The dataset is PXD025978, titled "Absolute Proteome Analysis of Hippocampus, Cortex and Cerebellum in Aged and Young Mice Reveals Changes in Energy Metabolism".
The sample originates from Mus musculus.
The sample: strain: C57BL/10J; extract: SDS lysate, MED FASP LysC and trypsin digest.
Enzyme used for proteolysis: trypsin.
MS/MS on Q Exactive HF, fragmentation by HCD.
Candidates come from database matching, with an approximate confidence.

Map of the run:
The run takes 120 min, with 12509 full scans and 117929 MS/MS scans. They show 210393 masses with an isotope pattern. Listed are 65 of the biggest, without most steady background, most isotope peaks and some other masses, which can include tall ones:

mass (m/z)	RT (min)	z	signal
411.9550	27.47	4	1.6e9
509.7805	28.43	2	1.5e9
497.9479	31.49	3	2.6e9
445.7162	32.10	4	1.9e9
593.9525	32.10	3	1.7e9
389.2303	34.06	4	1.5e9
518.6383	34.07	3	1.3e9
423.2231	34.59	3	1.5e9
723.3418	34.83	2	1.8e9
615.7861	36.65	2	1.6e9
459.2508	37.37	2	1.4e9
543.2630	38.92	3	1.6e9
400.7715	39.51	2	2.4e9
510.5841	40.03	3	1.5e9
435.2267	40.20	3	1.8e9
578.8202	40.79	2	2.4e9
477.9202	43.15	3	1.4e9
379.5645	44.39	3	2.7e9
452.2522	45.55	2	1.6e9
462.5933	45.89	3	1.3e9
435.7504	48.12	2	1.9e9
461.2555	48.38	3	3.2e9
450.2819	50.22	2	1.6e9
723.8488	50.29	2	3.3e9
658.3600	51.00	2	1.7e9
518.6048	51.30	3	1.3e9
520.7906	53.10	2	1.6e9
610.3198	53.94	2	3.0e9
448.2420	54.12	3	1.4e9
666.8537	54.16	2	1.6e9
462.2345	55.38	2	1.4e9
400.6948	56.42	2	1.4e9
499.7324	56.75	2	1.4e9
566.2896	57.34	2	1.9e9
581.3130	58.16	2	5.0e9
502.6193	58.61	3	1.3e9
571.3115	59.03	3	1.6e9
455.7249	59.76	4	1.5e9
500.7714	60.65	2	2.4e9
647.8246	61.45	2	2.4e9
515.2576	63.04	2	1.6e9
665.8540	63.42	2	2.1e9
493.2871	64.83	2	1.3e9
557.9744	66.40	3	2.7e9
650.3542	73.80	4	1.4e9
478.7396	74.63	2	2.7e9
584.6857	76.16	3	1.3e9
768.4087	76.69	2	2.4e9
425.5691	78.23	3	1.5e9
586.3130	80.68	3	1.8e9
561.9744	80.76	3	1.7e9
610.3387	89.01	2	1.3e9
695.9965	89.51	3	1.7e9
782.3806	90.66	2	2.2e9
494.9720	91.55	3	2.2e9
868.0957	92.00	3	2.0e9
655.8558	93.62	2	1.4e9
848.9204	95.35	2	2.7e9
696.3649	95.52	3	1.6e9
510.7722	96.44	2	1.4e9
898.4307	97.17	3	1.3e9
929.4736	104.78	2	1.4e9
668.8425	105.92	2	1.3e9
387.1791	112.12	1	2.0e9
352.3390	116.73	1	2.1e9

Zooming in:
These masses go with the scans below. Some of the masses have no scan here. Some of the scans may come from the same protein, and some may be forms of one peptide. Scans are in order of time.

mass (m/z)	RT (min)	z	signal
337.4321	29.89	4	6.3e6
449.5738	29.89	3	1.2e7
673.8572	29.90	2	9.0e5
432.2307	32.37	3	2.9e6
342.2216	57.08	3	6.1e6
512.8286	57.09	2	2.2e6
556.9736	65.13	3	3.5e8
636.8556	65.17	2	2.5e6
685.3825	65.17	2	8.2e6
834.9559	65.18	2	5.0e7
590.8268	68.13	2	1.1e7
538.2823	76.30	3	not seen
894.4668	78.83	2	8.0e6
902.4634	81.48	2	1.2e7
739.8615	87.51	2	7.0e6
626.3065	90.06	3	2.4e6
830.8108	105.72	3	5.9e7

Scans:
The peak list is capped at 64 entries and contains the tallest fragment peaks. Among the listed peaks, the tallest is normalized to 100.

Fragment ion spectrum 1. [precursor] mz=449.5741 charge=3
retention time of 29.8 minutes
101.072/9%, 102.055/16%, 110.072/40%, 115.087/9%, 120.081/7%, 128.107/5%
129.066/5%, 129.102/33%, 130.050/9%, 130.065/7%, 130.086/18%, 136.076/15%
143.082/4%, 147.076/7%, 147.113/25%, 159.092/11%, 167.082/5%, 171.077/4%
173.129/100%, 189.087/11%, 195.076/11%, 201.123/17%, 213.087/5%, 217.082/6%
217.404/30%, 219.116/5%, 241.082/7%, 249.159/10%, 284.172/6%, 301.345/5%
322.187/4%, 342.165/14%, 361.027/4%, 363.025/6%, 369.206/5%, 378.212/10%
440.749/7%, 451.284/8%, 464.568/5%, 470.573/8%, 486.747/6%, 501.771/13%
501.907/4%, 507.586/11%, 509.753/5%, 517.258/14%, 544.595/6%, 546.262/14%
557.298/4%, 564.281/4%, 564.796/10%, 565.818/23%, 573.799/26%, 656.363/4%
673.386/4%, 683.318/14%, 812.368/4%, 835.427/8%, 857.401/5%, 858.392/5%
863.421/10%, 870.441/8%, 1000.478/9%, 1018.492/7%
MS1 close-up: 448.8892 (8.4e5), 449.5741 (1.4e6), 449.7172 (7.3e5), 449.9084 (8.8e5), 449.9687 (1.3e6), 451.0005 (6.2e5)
Proposed peptide: SILYDERSVHK
Confidence: 0.99
Next best: none
Source protein: Proteasome subunit alpha type-2 (Psma2, P49722)
Labelled peaks: 147.113 y1 +K, 284.172 y2 +H, 378.212 y6 2+, 870.441 y7 +D, 517.258 y8 2+ +Y, 573.799 y9 2+ +L, 201.123 b2 +SI, 129.102 y1-H2O, 130.086 y1-NH3, 369.206 y6-H2O 2+, 564.796 y9-H2O 2+, 173.129 a2, 102.055 imm E, 110.072 imm H, 136.076 imm Y

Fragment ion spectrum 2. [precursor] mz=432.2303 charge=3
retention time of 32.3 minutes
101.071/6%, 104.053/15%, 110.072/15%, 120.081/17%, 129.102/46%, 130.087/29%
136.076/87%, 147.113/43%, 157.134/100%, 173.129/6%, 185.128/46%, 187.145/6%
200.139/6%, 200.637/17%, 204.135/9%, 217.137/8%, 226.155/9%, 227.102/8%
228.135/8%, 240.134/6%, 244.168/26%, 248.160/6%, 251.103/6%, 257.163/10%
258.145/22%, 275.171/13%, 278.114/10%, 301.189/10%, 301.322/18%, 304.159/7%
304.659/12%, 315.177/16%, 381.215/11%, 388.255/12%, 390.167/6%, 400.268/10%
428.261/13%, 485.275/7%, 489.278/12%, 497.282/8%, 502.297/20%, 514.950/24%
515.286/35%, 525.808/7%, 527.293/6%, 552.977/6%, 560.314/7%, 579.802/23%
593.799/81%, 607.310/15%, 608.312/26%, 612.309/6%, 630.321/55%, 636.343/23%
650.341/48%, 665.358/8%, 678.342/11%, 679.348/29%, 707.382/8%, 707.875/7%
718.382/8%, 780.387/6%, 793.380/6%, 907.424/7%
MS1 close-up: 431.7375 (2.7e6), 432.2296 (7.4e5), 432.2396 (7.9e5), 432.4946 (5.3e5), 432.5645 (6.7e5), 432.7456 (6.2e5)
Proposed peptide: GRTLSDYNIQK
Confidence: 0.99
Next best: none
Source protein: Ubiquitin-ribosomal protein eS31 fusion protein (Rps27a, P62983) (or a close relative)
Labelled peaks: 147.113 y1 +K, 275.171 y2 +Q, 388.255 y3 +I, 502.297 y4 +N, 665.358 y5 +Y, 780.387 y6 +D, 315.177 b3 +GRT, 428.261 b4 +L, 630.321 b6 +SD, 793.380 b7 +Y, 907.424 b8 +N, 129.102 y1-H2O, 130.087 y1-NH3, 258.145 y2-NH3, 485.275 y4-NH3, 497.282 b5-H2O, 612.309 b6-H2O, 400.268 a4, 101.071 imm Q, 136.076 imm Y

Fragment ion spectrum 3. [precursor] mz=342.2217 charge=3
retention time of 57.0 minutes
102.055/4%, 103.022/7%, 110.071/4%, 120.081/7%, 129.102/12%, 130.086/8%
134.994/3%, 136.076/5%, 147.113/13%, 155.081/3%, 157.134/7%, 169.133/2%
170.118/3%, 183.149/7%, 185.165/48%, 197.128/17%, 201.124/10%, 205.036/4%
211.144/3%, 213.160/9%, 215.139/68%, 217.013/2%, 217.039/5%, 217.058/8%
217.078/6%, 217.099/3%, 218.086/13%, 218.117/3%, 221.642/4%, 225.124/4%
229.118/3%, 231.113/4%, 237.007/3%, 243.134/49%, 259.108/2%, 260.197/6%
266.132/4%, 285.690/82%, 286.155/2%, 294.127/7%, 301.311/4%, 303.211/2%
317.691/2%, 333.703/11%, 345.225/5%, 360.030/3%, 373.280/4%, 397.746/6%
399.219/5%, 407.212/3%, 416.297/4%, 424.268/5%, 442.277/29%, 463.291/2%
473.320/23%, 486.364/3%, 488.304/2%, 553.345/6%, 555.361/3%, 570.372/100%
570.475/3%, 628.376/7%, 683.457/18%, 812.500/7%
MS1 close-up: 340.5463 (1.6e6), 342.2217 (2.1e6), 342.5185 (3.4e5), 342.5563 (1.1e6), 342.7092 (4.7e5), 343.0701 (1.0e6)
Proposed peptide: VIELPGIRK
Confidence: 0.99
Next best: none
Source protein: Ubiquitin carboxyl-terminal hydrolase 11 (Usp11, Q99K46)
Labelled peaks: 147.113 y1 +K, 303.211 y2 +R, 416.297 y3 +I, 473.320 y4 +G, 570.372 y5 +P, 285.690 y5 2+, 683.457 y6 +L, 812.500 y7 +E, 463.291 y8 2+ +I, 213.160 b2 +VI, 129.102 y1-H2O, 130.086 y1-NH3, 553.345 y5-NH3, 397.746 y7-H2O 2+, 185.165 a2, 155.081 internal PG, 183.149 internal LP-CO, 211.144 internal LP, 215.139 internal IE-CO, 225.124 internal IE-H2O, 243.134 internal IE, 424.268 internal PGIR, 102.055 imm E

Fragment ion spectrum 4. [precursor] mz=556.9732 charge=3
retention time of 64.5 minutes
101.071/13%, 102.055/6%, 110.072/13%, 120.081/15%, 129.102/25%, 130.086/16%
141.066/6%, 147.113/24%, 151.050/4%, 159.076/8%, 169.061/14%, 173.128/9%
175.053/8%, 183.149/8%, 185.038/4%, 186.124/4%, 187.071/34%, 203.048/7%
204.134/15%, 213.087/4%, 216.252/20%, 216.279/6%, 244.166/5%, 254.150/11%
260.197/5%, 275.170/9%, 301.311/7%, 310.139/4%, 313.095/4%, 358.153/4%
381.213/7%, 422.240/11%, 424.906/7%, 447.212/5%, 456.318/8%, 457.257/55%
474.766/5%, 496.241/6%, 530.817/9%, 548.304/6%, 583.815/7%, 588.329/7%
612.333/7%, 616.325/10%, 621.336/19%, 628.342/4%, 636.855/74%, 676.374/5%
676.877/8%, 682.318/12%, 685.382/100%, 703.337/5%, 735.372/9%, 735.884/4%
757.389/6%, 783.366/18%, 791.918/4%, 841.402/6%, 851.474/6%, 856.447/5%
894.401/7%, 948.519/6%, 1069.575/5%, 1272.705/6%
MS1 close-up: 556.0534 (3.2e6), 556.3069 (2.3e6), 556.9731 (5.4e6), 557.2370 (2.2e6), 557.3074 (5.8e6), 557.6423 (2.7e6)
Proposed peptide: EGIPPDQQRLIFAGK
Confidence: 0.99
Next best: none
Source protein: Ubiquitin-ribosomal protein eS31 fusion protein (Rps27a, P62983) (or a close relative)
Labelled peaks: 147.113 y1 +K, 204.134 y2 +G, 275.170 y3 +A, 422.240 y4 +F, 530.817 y9 2+, 588.329 y10 2+ +D, 1272.705 y11 +P, 636.855 y11 2+, 685.382 y12 2+ +P, 457.257 y12 3+, 187.071 b2 +EG, 129.102 y1-H2O, 130.086 y1-NH3, 186.124 y2-H2O, 628.342 y11-NH3 2+, 676.374 y12-H2O 2+, 169.061 b2-H2O, 102.055 a1, 159.076 a2, 213.087 internal PD, 310.139 internal PPD, 101.071 imm Q, 120.081 imm F, 676.877 y12-H2O 2+ 13C

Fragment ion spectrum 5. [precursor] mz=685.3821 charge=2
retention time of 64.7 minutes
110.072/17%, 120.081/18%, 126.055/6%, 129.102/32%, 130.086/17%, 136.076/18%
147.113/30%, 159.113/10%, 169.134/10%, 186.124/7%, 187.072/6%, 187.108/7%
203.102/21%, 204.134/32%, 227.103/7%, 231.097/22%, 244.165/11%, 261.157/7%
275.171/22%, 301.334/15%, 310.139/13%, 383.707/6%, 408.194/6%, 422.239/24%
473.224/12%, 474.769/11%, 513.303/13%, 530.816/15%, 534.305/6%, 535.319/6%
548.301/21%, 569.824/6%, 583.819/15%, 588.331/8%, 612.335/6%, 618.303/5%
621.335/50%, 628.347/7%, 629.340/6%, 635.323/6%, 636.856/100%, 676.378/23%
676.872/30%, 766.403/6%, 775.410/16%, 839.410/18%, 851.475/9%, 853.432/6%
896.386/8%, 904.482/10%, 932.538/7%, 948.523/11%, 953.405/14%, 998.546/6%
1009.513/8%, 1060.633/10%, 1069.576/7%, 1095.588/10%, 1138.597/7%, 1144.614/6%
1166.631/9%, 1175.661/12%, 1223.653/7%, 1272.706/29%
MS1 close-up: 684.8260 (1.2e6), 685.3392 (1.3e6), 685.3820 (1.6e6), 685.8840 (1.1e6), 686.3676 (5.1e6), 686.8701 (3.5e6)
Relative to scan 4, the neutral mass is about 299.15 Da lighter. Shared peaks include scan 4's y1, y2, y3, y4, y9 2+, y10 2+, y11 and y11 2+.
Proposed peptide: PPDQQRLIFAGK
Confidence: 0.99
Next best: none
Source protein: Ubiquitin-ribosomal protein eS31 fusion protein (Rps27a, P62983) (or a close relative)
Labelled peaks: 147.113 y1 +K, 204.134 y2 +G, 275.171 y3 +A, 422.239 y4 +F, 535.319 y5 +I, 1060.633 y9, 530.816 y9 2+, 1175.661 y10 +D, 588.331 y10 2+, 1272.706 y11 +P, 636.856 y11 2+, 310.139 b3 +PPD, 948.523 b8, 474.769 b8 2+, 1095.588 b9 +F, 548.301 b9 2+, 1166.631 b10 +A, 583.819 b10 2+, 1223.653 b11 +G, 612.335 b11 2+, 129.102 y1-H2O, 130.086 y1-NH3, 186.124 y2-H2O, 187.108 y2-NH3, 628.347 y11-NH3 2+, 676.378 parent-H2O 2+, 676.872 parent-NH3 2+, 261.157 internal IF, 120.081 imm F

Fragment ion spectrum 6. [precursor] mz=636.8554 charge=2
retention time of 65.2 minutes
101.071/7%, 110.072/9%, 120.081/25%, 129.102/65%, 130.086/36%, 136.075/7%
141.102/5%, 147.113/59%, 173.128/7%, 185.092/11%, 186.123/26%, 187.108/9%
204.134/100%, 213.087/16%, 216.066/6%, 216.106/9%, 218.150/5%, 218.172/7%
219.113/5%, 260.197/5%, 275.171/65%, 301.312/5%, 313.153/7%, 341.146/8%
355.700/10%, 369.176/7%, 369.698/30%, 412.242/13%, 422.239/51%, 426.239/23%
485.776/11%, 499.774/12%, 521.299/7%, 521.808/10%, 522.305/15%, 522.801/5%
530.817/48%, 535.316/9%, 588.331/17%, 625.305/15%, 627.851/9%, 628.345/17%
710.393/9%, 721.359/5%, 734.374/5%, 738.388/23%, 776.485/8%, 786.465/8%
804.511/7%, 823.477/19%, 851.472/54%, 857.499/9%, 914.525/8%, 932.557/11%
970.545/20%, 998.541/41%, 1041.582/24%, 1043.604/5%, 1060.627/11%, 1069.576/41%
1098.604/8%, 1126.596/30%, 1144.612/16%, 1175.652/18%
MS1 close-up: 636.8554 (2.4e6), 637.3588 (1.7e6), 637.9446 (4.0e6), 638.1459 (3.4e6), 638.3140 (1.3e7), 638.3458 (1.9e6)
Compared with scan 5, the neutral mass is about 97.05 Da lighter. The two peak together, so the shorter may have broken off the longer in the ion source. The peaks in common include scan 5's y1, y2, y3, y4, y9, y9 2+, y10 and y10 2+. Moved by the same mass, divided by the ion's charge: that scan's b3 to 213.087 (b2 here), b8 to 851.472 (b7 here), b8 2+ to 426.239 (b7 2+ here), b9 to 998.541 (b8 here), b9 2+ to 499.774 (b8 2+ here).
Proposed peptide: PDQQRLIFAGK
Confidence: 0.99
Next best: none
Source protein: Ubiquitin-ribosomal protein eS31 fusion protein (Rps27a, P62983) (or a close relative)
Labelled peaks: 147.113 y1 +K, 204.134 y2 +G, 275.171 y3 +A, 422.239 y4 +F, 804.511 y7 +RLI, 1060.627 y9 +QQ, 530.817 y9 2+, 1175.652 y10 +D, 588.331 y10 2+, 213.087 b2 +PD, 341.146 b3 +Q, 625.305 b5 +QR, 313.153 b5 2+, 738.388 b6 +L, 369.698 b6 2+, 851.472 b7 +I, 426.239 b7 2+, 998.541 b8 +F, 499.774 b8 2+, 1069.576 b9 +A, 1126.596 b10 +G, 129.102 y1-H2O, 130.086 y1-NH3, 186.123 y2-H2O, 187.108 y2-NH3, 1043.604 y9-NH3, 522.305 y9-NH3 2+, 721.359 b6-NH3, 185.092 a2, 710.393 a6, 823.477 a7, 970.545 a8, 1041.582 a9, 1098.604 a10, 627.851 parent-H2O 2+, 628.345 parent-NH3 2+, 219.113 internal FA, 101.071 imm Q, 120.081 imm F

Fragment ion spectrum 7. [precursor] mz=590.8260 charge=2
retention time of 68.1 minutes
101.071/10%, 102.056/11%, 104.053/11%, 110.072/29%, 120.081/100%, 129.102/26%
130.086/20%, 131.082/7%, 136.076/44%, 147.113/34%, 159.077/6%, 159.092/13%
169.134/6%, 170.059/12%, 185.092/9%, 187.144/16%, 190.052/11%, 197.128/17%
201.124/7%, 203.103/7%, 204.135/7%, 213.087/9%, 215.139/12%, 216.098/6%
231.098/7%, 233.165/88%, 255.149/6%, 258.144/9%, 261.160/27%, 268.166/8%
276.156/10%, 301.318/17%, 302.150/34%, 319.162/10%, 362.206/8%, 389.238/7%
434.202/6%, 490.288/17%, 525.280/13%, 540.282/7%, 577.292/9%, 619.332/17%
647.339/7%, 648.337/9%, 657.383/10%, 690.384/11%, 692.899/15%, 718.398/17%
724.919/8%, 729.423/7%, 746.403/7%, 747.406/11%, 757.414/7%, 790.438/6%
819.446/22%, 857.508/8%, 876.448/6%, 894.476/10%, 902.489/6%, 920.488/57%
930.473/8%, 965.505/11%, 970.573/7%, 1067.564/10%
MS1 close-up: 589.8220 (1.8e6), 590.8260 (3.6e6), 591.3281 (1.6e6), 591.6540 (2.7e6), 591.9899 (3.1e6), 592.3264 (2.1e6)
Proposed peptide: LFTTVETLEK
Confidence: 0.99
Next best: none
Source protein: Ubiquitin carboxyl-terminal hydrolase 11 (Usp11, Q99K46)
Labelled peaks: 147.113 y1 +K, 276.156 y2 +E, 389.238 y3 +L, 490.288 y4 +T, 619.332 y5 +E, 718.398 y6 +V, 819.446 y7 +T, 920.488 y8 +T, 1067.564 y9 +F, 261.160 b2 +LF, 362.206 b3 +T, 129.102 y1-H2O, 130.086 y1-NH3, 258.144 y2-H2O, 902.489 y8-H2O, 525.280 y9-H2O 2+, 233.165 a2, 185.092 internal TT-H2O, 187.144 internal TL-CO, 197.128 internal TL-H2O, 201.124 internal TV, 203.103 internal TT, 213.087 internal ET-H2O, 215.139 internal TL, 231.098 internal ET, 102.056 imm E, 120.081 imm F

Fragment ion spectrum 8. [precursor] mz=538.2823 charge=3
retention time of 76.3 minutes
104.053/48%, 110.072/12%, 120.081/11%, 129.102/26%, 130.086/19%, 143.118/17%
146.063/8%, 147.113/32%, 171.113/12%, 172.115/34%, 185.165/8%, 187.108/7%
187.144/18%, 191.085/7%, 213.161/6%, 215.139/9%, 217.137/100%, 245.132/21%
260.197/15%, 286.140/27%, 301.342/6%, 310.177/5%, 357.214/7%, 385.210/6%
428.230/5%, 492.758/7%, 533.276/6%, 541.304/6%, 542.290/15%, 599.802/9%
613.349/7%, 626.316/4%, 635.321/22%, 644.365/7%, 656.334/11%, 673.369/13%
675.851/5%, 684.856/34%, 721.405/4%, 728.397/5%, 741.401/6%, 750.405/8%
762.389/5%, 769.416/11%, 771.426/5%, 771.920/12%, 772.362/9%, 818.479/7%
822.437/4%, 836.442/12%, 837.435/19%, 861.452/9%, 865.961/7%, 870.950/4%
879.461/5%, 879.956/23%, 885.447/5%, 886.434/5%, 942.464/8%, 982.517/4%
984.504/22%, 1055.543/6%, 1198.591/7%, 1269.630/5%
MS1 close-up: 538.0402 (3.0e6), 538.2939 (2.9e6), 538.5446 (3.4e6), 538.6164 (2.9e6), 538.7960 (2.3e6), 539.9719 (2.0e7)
Proposed peptide: MIVADVFSHRFYK
Confidence: 0.99
Next best: none
Source protein: Ubiquitin carboxyl-terminal hydrolase 11 (Usp11, Q99K46)
Labelled peaks: 147.113 y1 +K, 310.177 y2 +Y, 613.349 y4 +RF, 750.405 y5 +H, 837.435 y6 +S, 984.504 y7 +F, 492.758 y7 2+, 542.290 y8 2+ +V, 1198.591 y9 +D, 599.802 y9 2+, 1269.630 y10 +A, 635.321 y10 2+, 684.856 y11 2+ +V, 741.401 y12 2+ +I, 245.132 b2 +MI, 129.102 y1-H2O, 130.086 y1-NH3, 626.316 y10-H2O 2+, 675.851 y11-H2O 2+, 217.137 a2, 143.118 internal VA-CO, 171.113 internal VA, 185.165 internal IV-CO, 213.161 internal IV, 286.140 internal VAD, 385.210 internal VADV, 104.053 imm M, 110.072 imm H, 120.081 imm F

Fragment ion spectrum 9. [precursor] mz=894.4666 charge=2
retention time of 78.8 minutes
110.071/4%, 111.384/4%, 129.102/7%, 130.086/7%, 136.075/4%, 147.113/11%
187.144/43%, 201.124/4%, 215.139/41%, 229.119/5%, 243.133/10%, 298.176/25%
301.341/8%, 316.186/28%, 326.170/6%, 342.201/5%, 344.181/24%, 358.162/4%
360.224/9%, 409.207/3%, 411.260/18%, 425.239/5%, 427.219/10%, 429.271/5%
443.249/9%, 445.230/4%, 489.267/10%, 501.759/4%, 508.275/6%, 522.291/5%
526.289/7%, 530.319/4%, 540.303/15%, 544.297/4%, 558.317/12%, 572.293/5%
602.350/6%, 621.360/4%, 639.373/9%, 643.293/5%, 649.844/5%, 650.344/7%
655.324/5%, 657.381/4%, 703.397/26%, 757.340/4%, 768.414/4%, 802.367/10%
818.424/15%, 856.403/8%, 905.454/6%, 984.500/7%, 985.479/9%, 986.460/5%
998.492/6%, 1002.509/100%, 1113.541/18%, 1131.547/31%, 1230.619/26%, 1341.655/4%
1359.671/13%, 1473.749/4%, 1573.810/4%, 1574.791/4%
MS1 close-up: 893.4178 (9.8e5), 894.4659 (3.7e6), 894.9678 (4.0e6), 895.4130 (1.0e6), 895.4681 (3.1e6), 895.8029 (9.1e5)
Proposed peptide: TITLEVEPSDTIENVK
Confidence: 0.99
Next best: none
Source protein: Ubiquitin-ribosomal protein eS31 fusion protein (Rps27a, P62983) (or a close relative)
Labelled peaks: 147.113 y1 +K, 360.224 y3 +NV, 489.267 y4 +E, 602.350 y5 +I, 703.397 y6 +T, 818.424 y7 +D, 905.454 y8 +S, 1002.509 y9 +P, 501.759 y9 2+, 1131.547 y10 +E, 1230.619 y11 +V, 1359.671 y12 +E, 215.139 b2 +TI, 316.186 b3 +T, 429.271 b4 +L, 558.317 b5 +E, 657.381 b6 +V, 129.102 y1-H2O, 130.086 y1-NH3, 984.500 y9-H2O, 985.479 y9-NH3, 1113.541 y10-H2O, 1341.655 y12-H2O, 298.176 b3-H2O, 411.260 b4-H2O, 540.303 b5-H2O, 639.373 b6-H2O, 768.414 b7-H2O, 187.144 a2, 530.319 a5, 201.124 internal EV-CO, 229.119 internal EV, 243.133 internal LE, 326.170 internal VEP, 342.201 internal LEV, 344.181 internal TLE, 358.162 internal EVE, 443.249 internal TLEV, 643.293 internal PSDTIE

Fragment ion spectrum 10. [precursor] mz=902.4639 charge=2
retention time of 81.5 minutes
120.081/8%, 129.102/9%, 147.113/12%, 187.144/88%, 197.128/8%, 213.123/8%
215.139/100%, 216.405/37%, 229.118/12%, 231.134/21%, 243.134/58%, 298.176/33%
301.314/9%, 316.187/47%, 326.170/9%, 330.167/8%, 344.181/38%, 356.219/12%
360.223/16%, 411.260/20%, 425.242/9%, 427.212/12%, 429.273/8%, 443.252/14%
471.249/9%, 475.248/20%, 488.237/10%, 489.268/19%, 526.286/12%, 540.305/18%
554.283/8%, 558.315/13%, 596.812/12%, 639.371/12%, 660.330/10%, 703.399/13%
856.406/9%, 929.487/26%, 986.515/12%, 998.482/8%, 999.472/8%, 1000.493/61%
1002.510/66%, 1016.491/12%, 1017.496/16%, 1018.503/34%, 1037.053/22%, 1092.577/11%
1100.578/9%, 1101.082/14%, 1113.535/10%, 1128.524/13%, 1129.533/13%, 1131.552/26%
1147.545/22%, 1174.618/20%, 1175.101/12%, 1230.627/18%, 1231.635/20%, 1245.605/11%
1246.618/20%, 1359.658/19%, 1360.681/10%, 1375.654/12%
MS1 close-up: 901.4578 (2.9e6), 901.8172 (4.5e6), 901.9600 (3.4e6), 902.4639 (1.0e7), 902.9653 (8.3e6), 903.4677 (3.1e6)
Compared with scan 9, the neutral mass is about 15.99 Da heavier. Shared peaks include that scan's b2, b3, b4, b5, y1, y3, y4 and y6. Shifted by that mass: that scan's y9 to 1018.503, y10 to 1147.545, y11 to 1246.618, y12 to 1375.654.
Proposed peptide: TITLEVEP(ox)SDTIENVK
Confidence: 0.65
Next best: anything else [0.35]
Source protein: Ubiquitin-ribosomal protein eS31 fusion protein (Rps27a, P62983) (or a close relative), if the peptide is right
Labelled peaks: 147.113 y1 +K, 360.223 y3 +NV, 489.268 y4 +E, 703.399 y6 +TI, 1018.503 y9 +P(ox)SD, 1147.545 y10 +E, 1246.618 y11 +V, 1375.654 y12 +E, 215.139 b2 +TI, 316.187 b3 +T, 429.273 b4 +L, 558.315 b5 +E, 986.515 b9, 129.102 y1-H2O, 1000.493 y9-H2O, 1129.533 y10-H2O, 197.128 b2-H2O, 298.176 b3-H2O, 411.260 b4-H2O, 540.305 b5-H2O, 639.371 b6-H2O, 187.144 a2, 229.118 internal EV, 243.134 internal LE, 326.170 internal TLE-H2O, 330.167 internal DTI, 344.181 internal TLE, 443.252 internal TLEV, 471.249 internal LEVE

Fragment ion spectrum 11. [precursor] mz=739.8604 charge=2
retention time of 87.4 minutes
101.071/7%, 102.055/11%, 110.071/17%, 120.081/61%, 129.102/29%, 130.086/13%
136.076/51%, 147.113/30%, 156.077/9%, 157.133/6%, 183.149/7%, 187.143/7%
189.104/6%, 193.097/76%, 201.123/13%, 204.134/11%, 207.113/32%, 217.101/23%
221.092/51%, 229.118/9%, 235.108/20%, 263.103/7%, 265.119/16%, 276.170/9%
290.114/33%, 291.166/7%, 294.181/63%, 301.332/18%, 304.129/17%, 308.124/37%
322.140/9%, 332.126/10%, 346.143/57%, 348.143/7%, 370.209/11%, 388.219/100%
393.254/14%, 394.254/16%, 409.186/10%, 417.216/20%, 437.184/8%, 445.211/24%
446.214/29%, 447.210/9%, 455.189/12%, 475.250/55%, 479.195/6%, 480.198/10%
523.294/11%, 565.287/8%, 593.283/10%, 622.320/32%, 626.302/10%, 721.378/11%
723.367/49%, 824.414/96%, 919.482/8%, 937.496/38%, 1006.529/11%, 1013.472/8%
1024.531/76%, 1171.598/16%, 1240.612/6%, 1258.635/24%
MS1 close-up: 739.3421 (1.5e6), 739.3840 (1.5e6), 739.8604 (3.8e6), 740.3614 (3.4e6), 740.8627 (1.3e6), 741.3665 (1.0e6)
Proposed peptide: GYSFSLTTFSPSGK
Confidence: 0.99
Next best: none
Source protein: Proteasome subunit alpha type-2 (Psma2, P49722)
Labelled peaks: 147.113 y1 +K, 204.134 y2 +G, 291.166 y3 +S, 388.219 y4 +P, 475.250 y5 +S, 622.320 y6 +F, 723.367 y7 +T, 824.414 y8 +T, 937.496 y9 +L, 1024.531 y10 +S, 1171.598 y11 +F, 1258.635 y12 +S, 221.092 b2 +GY, 308.124 b3 +S, 455.189 b4 +F, 129.102 y1-H2O, 130.086 y1-NH3, 370.209 y4-H2O, 919.482 y9-H2O, 1006.529 y10-H2O, 1240.612 y12-H2O, 290.114 b3-H2O, 437.184 b4-H2O, 193.097 a2, 201.123 internal SL, 207.113 internal SF-CO, 235.108 internal SF, 304.129 internal SFS-H2O, 322.140 internal SFS, 120.081 imm F, 136.076 imm Y

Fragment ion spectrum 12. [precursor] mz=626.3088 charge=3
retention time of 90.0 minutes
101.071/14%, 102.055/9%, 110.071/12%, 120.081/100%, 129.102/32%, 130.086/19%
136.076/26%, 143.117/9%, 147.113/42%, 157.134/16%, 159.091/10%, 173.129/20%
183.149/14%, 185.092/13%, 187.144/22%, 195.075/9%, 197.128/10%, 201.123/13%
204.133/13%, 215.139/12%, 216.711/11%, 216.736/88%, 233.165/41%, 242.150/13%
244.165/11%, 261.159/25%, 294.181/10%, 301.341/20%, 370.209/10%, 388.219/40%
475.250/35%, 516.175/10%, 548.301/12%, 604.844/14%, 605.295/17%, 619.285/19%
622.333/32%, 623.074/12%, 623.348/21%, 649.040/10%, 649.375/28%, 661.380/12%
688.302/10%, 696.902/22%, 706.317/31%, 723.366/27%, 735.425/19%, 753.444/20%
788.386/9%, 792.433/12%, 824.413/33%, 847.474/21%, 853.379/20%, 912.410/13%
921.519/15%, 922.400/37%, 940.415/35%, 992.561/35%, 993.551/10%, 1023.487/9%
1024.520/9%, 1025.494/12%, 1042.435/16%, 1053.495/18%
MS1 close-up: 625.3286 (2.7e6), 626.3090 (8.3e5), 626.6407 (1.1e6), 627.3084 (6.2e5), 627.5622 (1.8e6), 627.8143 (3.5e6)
Compared with scan 11, this peptide measures about 398.20 Da heavier. Shared peaks include that scan's y1, y2, y4, y5, y7, y8 and y10. Shifted by that mass: that scan's b2 to 619.285 (b5 here), b3 to 706.317 (b6 here), b4 to 853.379 (b7 here).
Proposed peptide: (ac)-AERGYSFSLTTFSPSGK
Confidence: 0.99
Next best: none
Source protein: Proteasome subunit alpha type-2 (Psma2, P49722)
Labelled peaks: 147.113 y1 +K, 204.133 y2 +G, 388.219 y4 +PS, 475.250 y5 +S, 723.366 y7 +TF, 824.413 y8 +T, 1024.520 y10 +SL, 619.285 b5, 706.317 b6 +S, 853.379 b7 +F, 940.415 b8 +S, 1053.495 b9 +L, 129.102 y1-H2O, 130.086 y1-NH3, 370.209 y4-H2O, 605.295 y6-NH3, 688.302 b6-H2O, 922.400 b8-H2O, 173.129 internal SL-CO, 185.092 internal SP, 187.144 internal LT-CO, 197.128 internal LT-H2O, 201.123 internal SL, 215.139 internal LT, 102.055 imm E, 120.081 imm F, 136.076 imm Y

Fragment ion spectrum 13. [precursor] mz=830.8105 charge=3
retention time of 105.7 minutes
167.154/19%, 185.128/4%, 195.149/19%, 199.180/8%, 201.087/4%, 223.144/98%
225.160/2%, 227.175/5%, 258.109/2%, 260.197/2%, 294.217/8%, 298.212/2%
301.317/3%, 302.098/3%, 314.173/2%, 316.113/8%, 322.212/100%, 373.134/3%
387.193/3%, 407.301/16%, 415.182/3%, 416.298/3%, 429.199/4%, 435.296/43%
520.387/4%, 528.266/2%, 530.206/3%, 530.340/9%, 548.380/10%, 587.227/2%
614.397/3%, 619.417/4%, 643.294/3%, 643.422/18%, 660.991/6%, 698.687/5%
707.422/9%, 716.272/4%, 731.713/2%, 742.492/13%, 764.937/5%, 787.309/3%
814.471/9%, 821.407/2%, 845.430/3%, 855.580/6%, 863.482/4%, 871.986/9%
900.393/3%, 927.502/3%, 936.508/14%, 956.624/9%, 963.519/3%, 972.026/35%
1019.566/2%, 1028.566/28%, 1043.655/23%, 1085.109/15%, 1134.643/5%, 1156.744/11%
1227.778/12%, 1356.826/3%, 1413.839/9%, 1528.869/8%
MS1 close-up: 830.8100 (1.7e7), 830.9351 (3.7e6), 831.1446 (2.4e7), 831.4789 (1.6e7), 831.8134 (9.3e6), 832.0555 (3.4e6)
Proposed peptide: no peptide assigned

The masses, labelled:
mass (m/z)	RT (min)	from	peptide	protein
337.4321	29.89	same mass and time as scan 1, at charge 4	SILYDERSVHK	Psma2
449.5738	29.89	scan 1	SILYDERSVHK	Psma2
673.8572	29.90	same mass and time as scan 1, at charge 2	SILYDERSVHK	Psma2
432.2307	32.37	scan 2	GRTLSDYNIQK	Rps27a (or a close relative)
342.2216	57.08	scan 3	VIELPGIRK	Usp11
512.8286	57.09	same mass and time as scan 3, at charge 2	VIELPGIRK	Usp11
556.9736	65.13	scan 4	EGIPPDQQRLIFAGK	Rps27a (or a close relative)
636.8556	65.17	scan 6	PDQQRLIFAGK	Rps27a (or a close relative)
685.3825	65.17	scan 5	PPDQQRLIFAGK	Rps27a (or a close relative)
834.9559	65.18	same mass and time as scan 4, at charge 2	EGIPPDQQRLIFAGK	Rps27a (or a close relative)
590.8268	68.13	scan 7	LFTTVETLEK	Usp11
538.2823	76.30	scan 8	MIVADVFSHRFYK	Usp11
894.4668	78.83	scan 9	TITLEVEPSDTIENVK	Rps27a (or a close relative)
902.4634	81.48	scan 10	TITLEVEP(ox)SDTIENVK (uncertain)	Rps27a (or a close relative), if the peptide is right
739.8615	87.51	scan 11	GYSFSLTTFSPSGK	Psma2
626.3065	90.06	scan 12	(ac)-AERGYSFSLTTFSPSGK	Psma2
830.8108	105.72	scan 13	unassigned	-

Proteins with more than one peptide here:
- Scans 1, 11 and 12: 3 peptides of Proteasome subunit alpha type-2 (Psma2, P49722). These scans cover residues 2-18 and 54-64 of its 234 residues.
- Scans 2, 4, 5, 6 and 9: 5 peptides of Ubiquitin-ribosomal protein eS31 fusion protein (Rps27a, P62983). These scans cover residues 12-27, 34-48 and 53-63 of its 156 residues. Each could also come from a close relative. Scan 10 may belong here too.
- Scans 3, 7 and 8: 3 peptides of Ubiquitin carboxyl-terminal hydrolase 11 (Usp11, Q99K46). These scans cover residues 132-140, 488-500 and 746-755 of its 921 residues.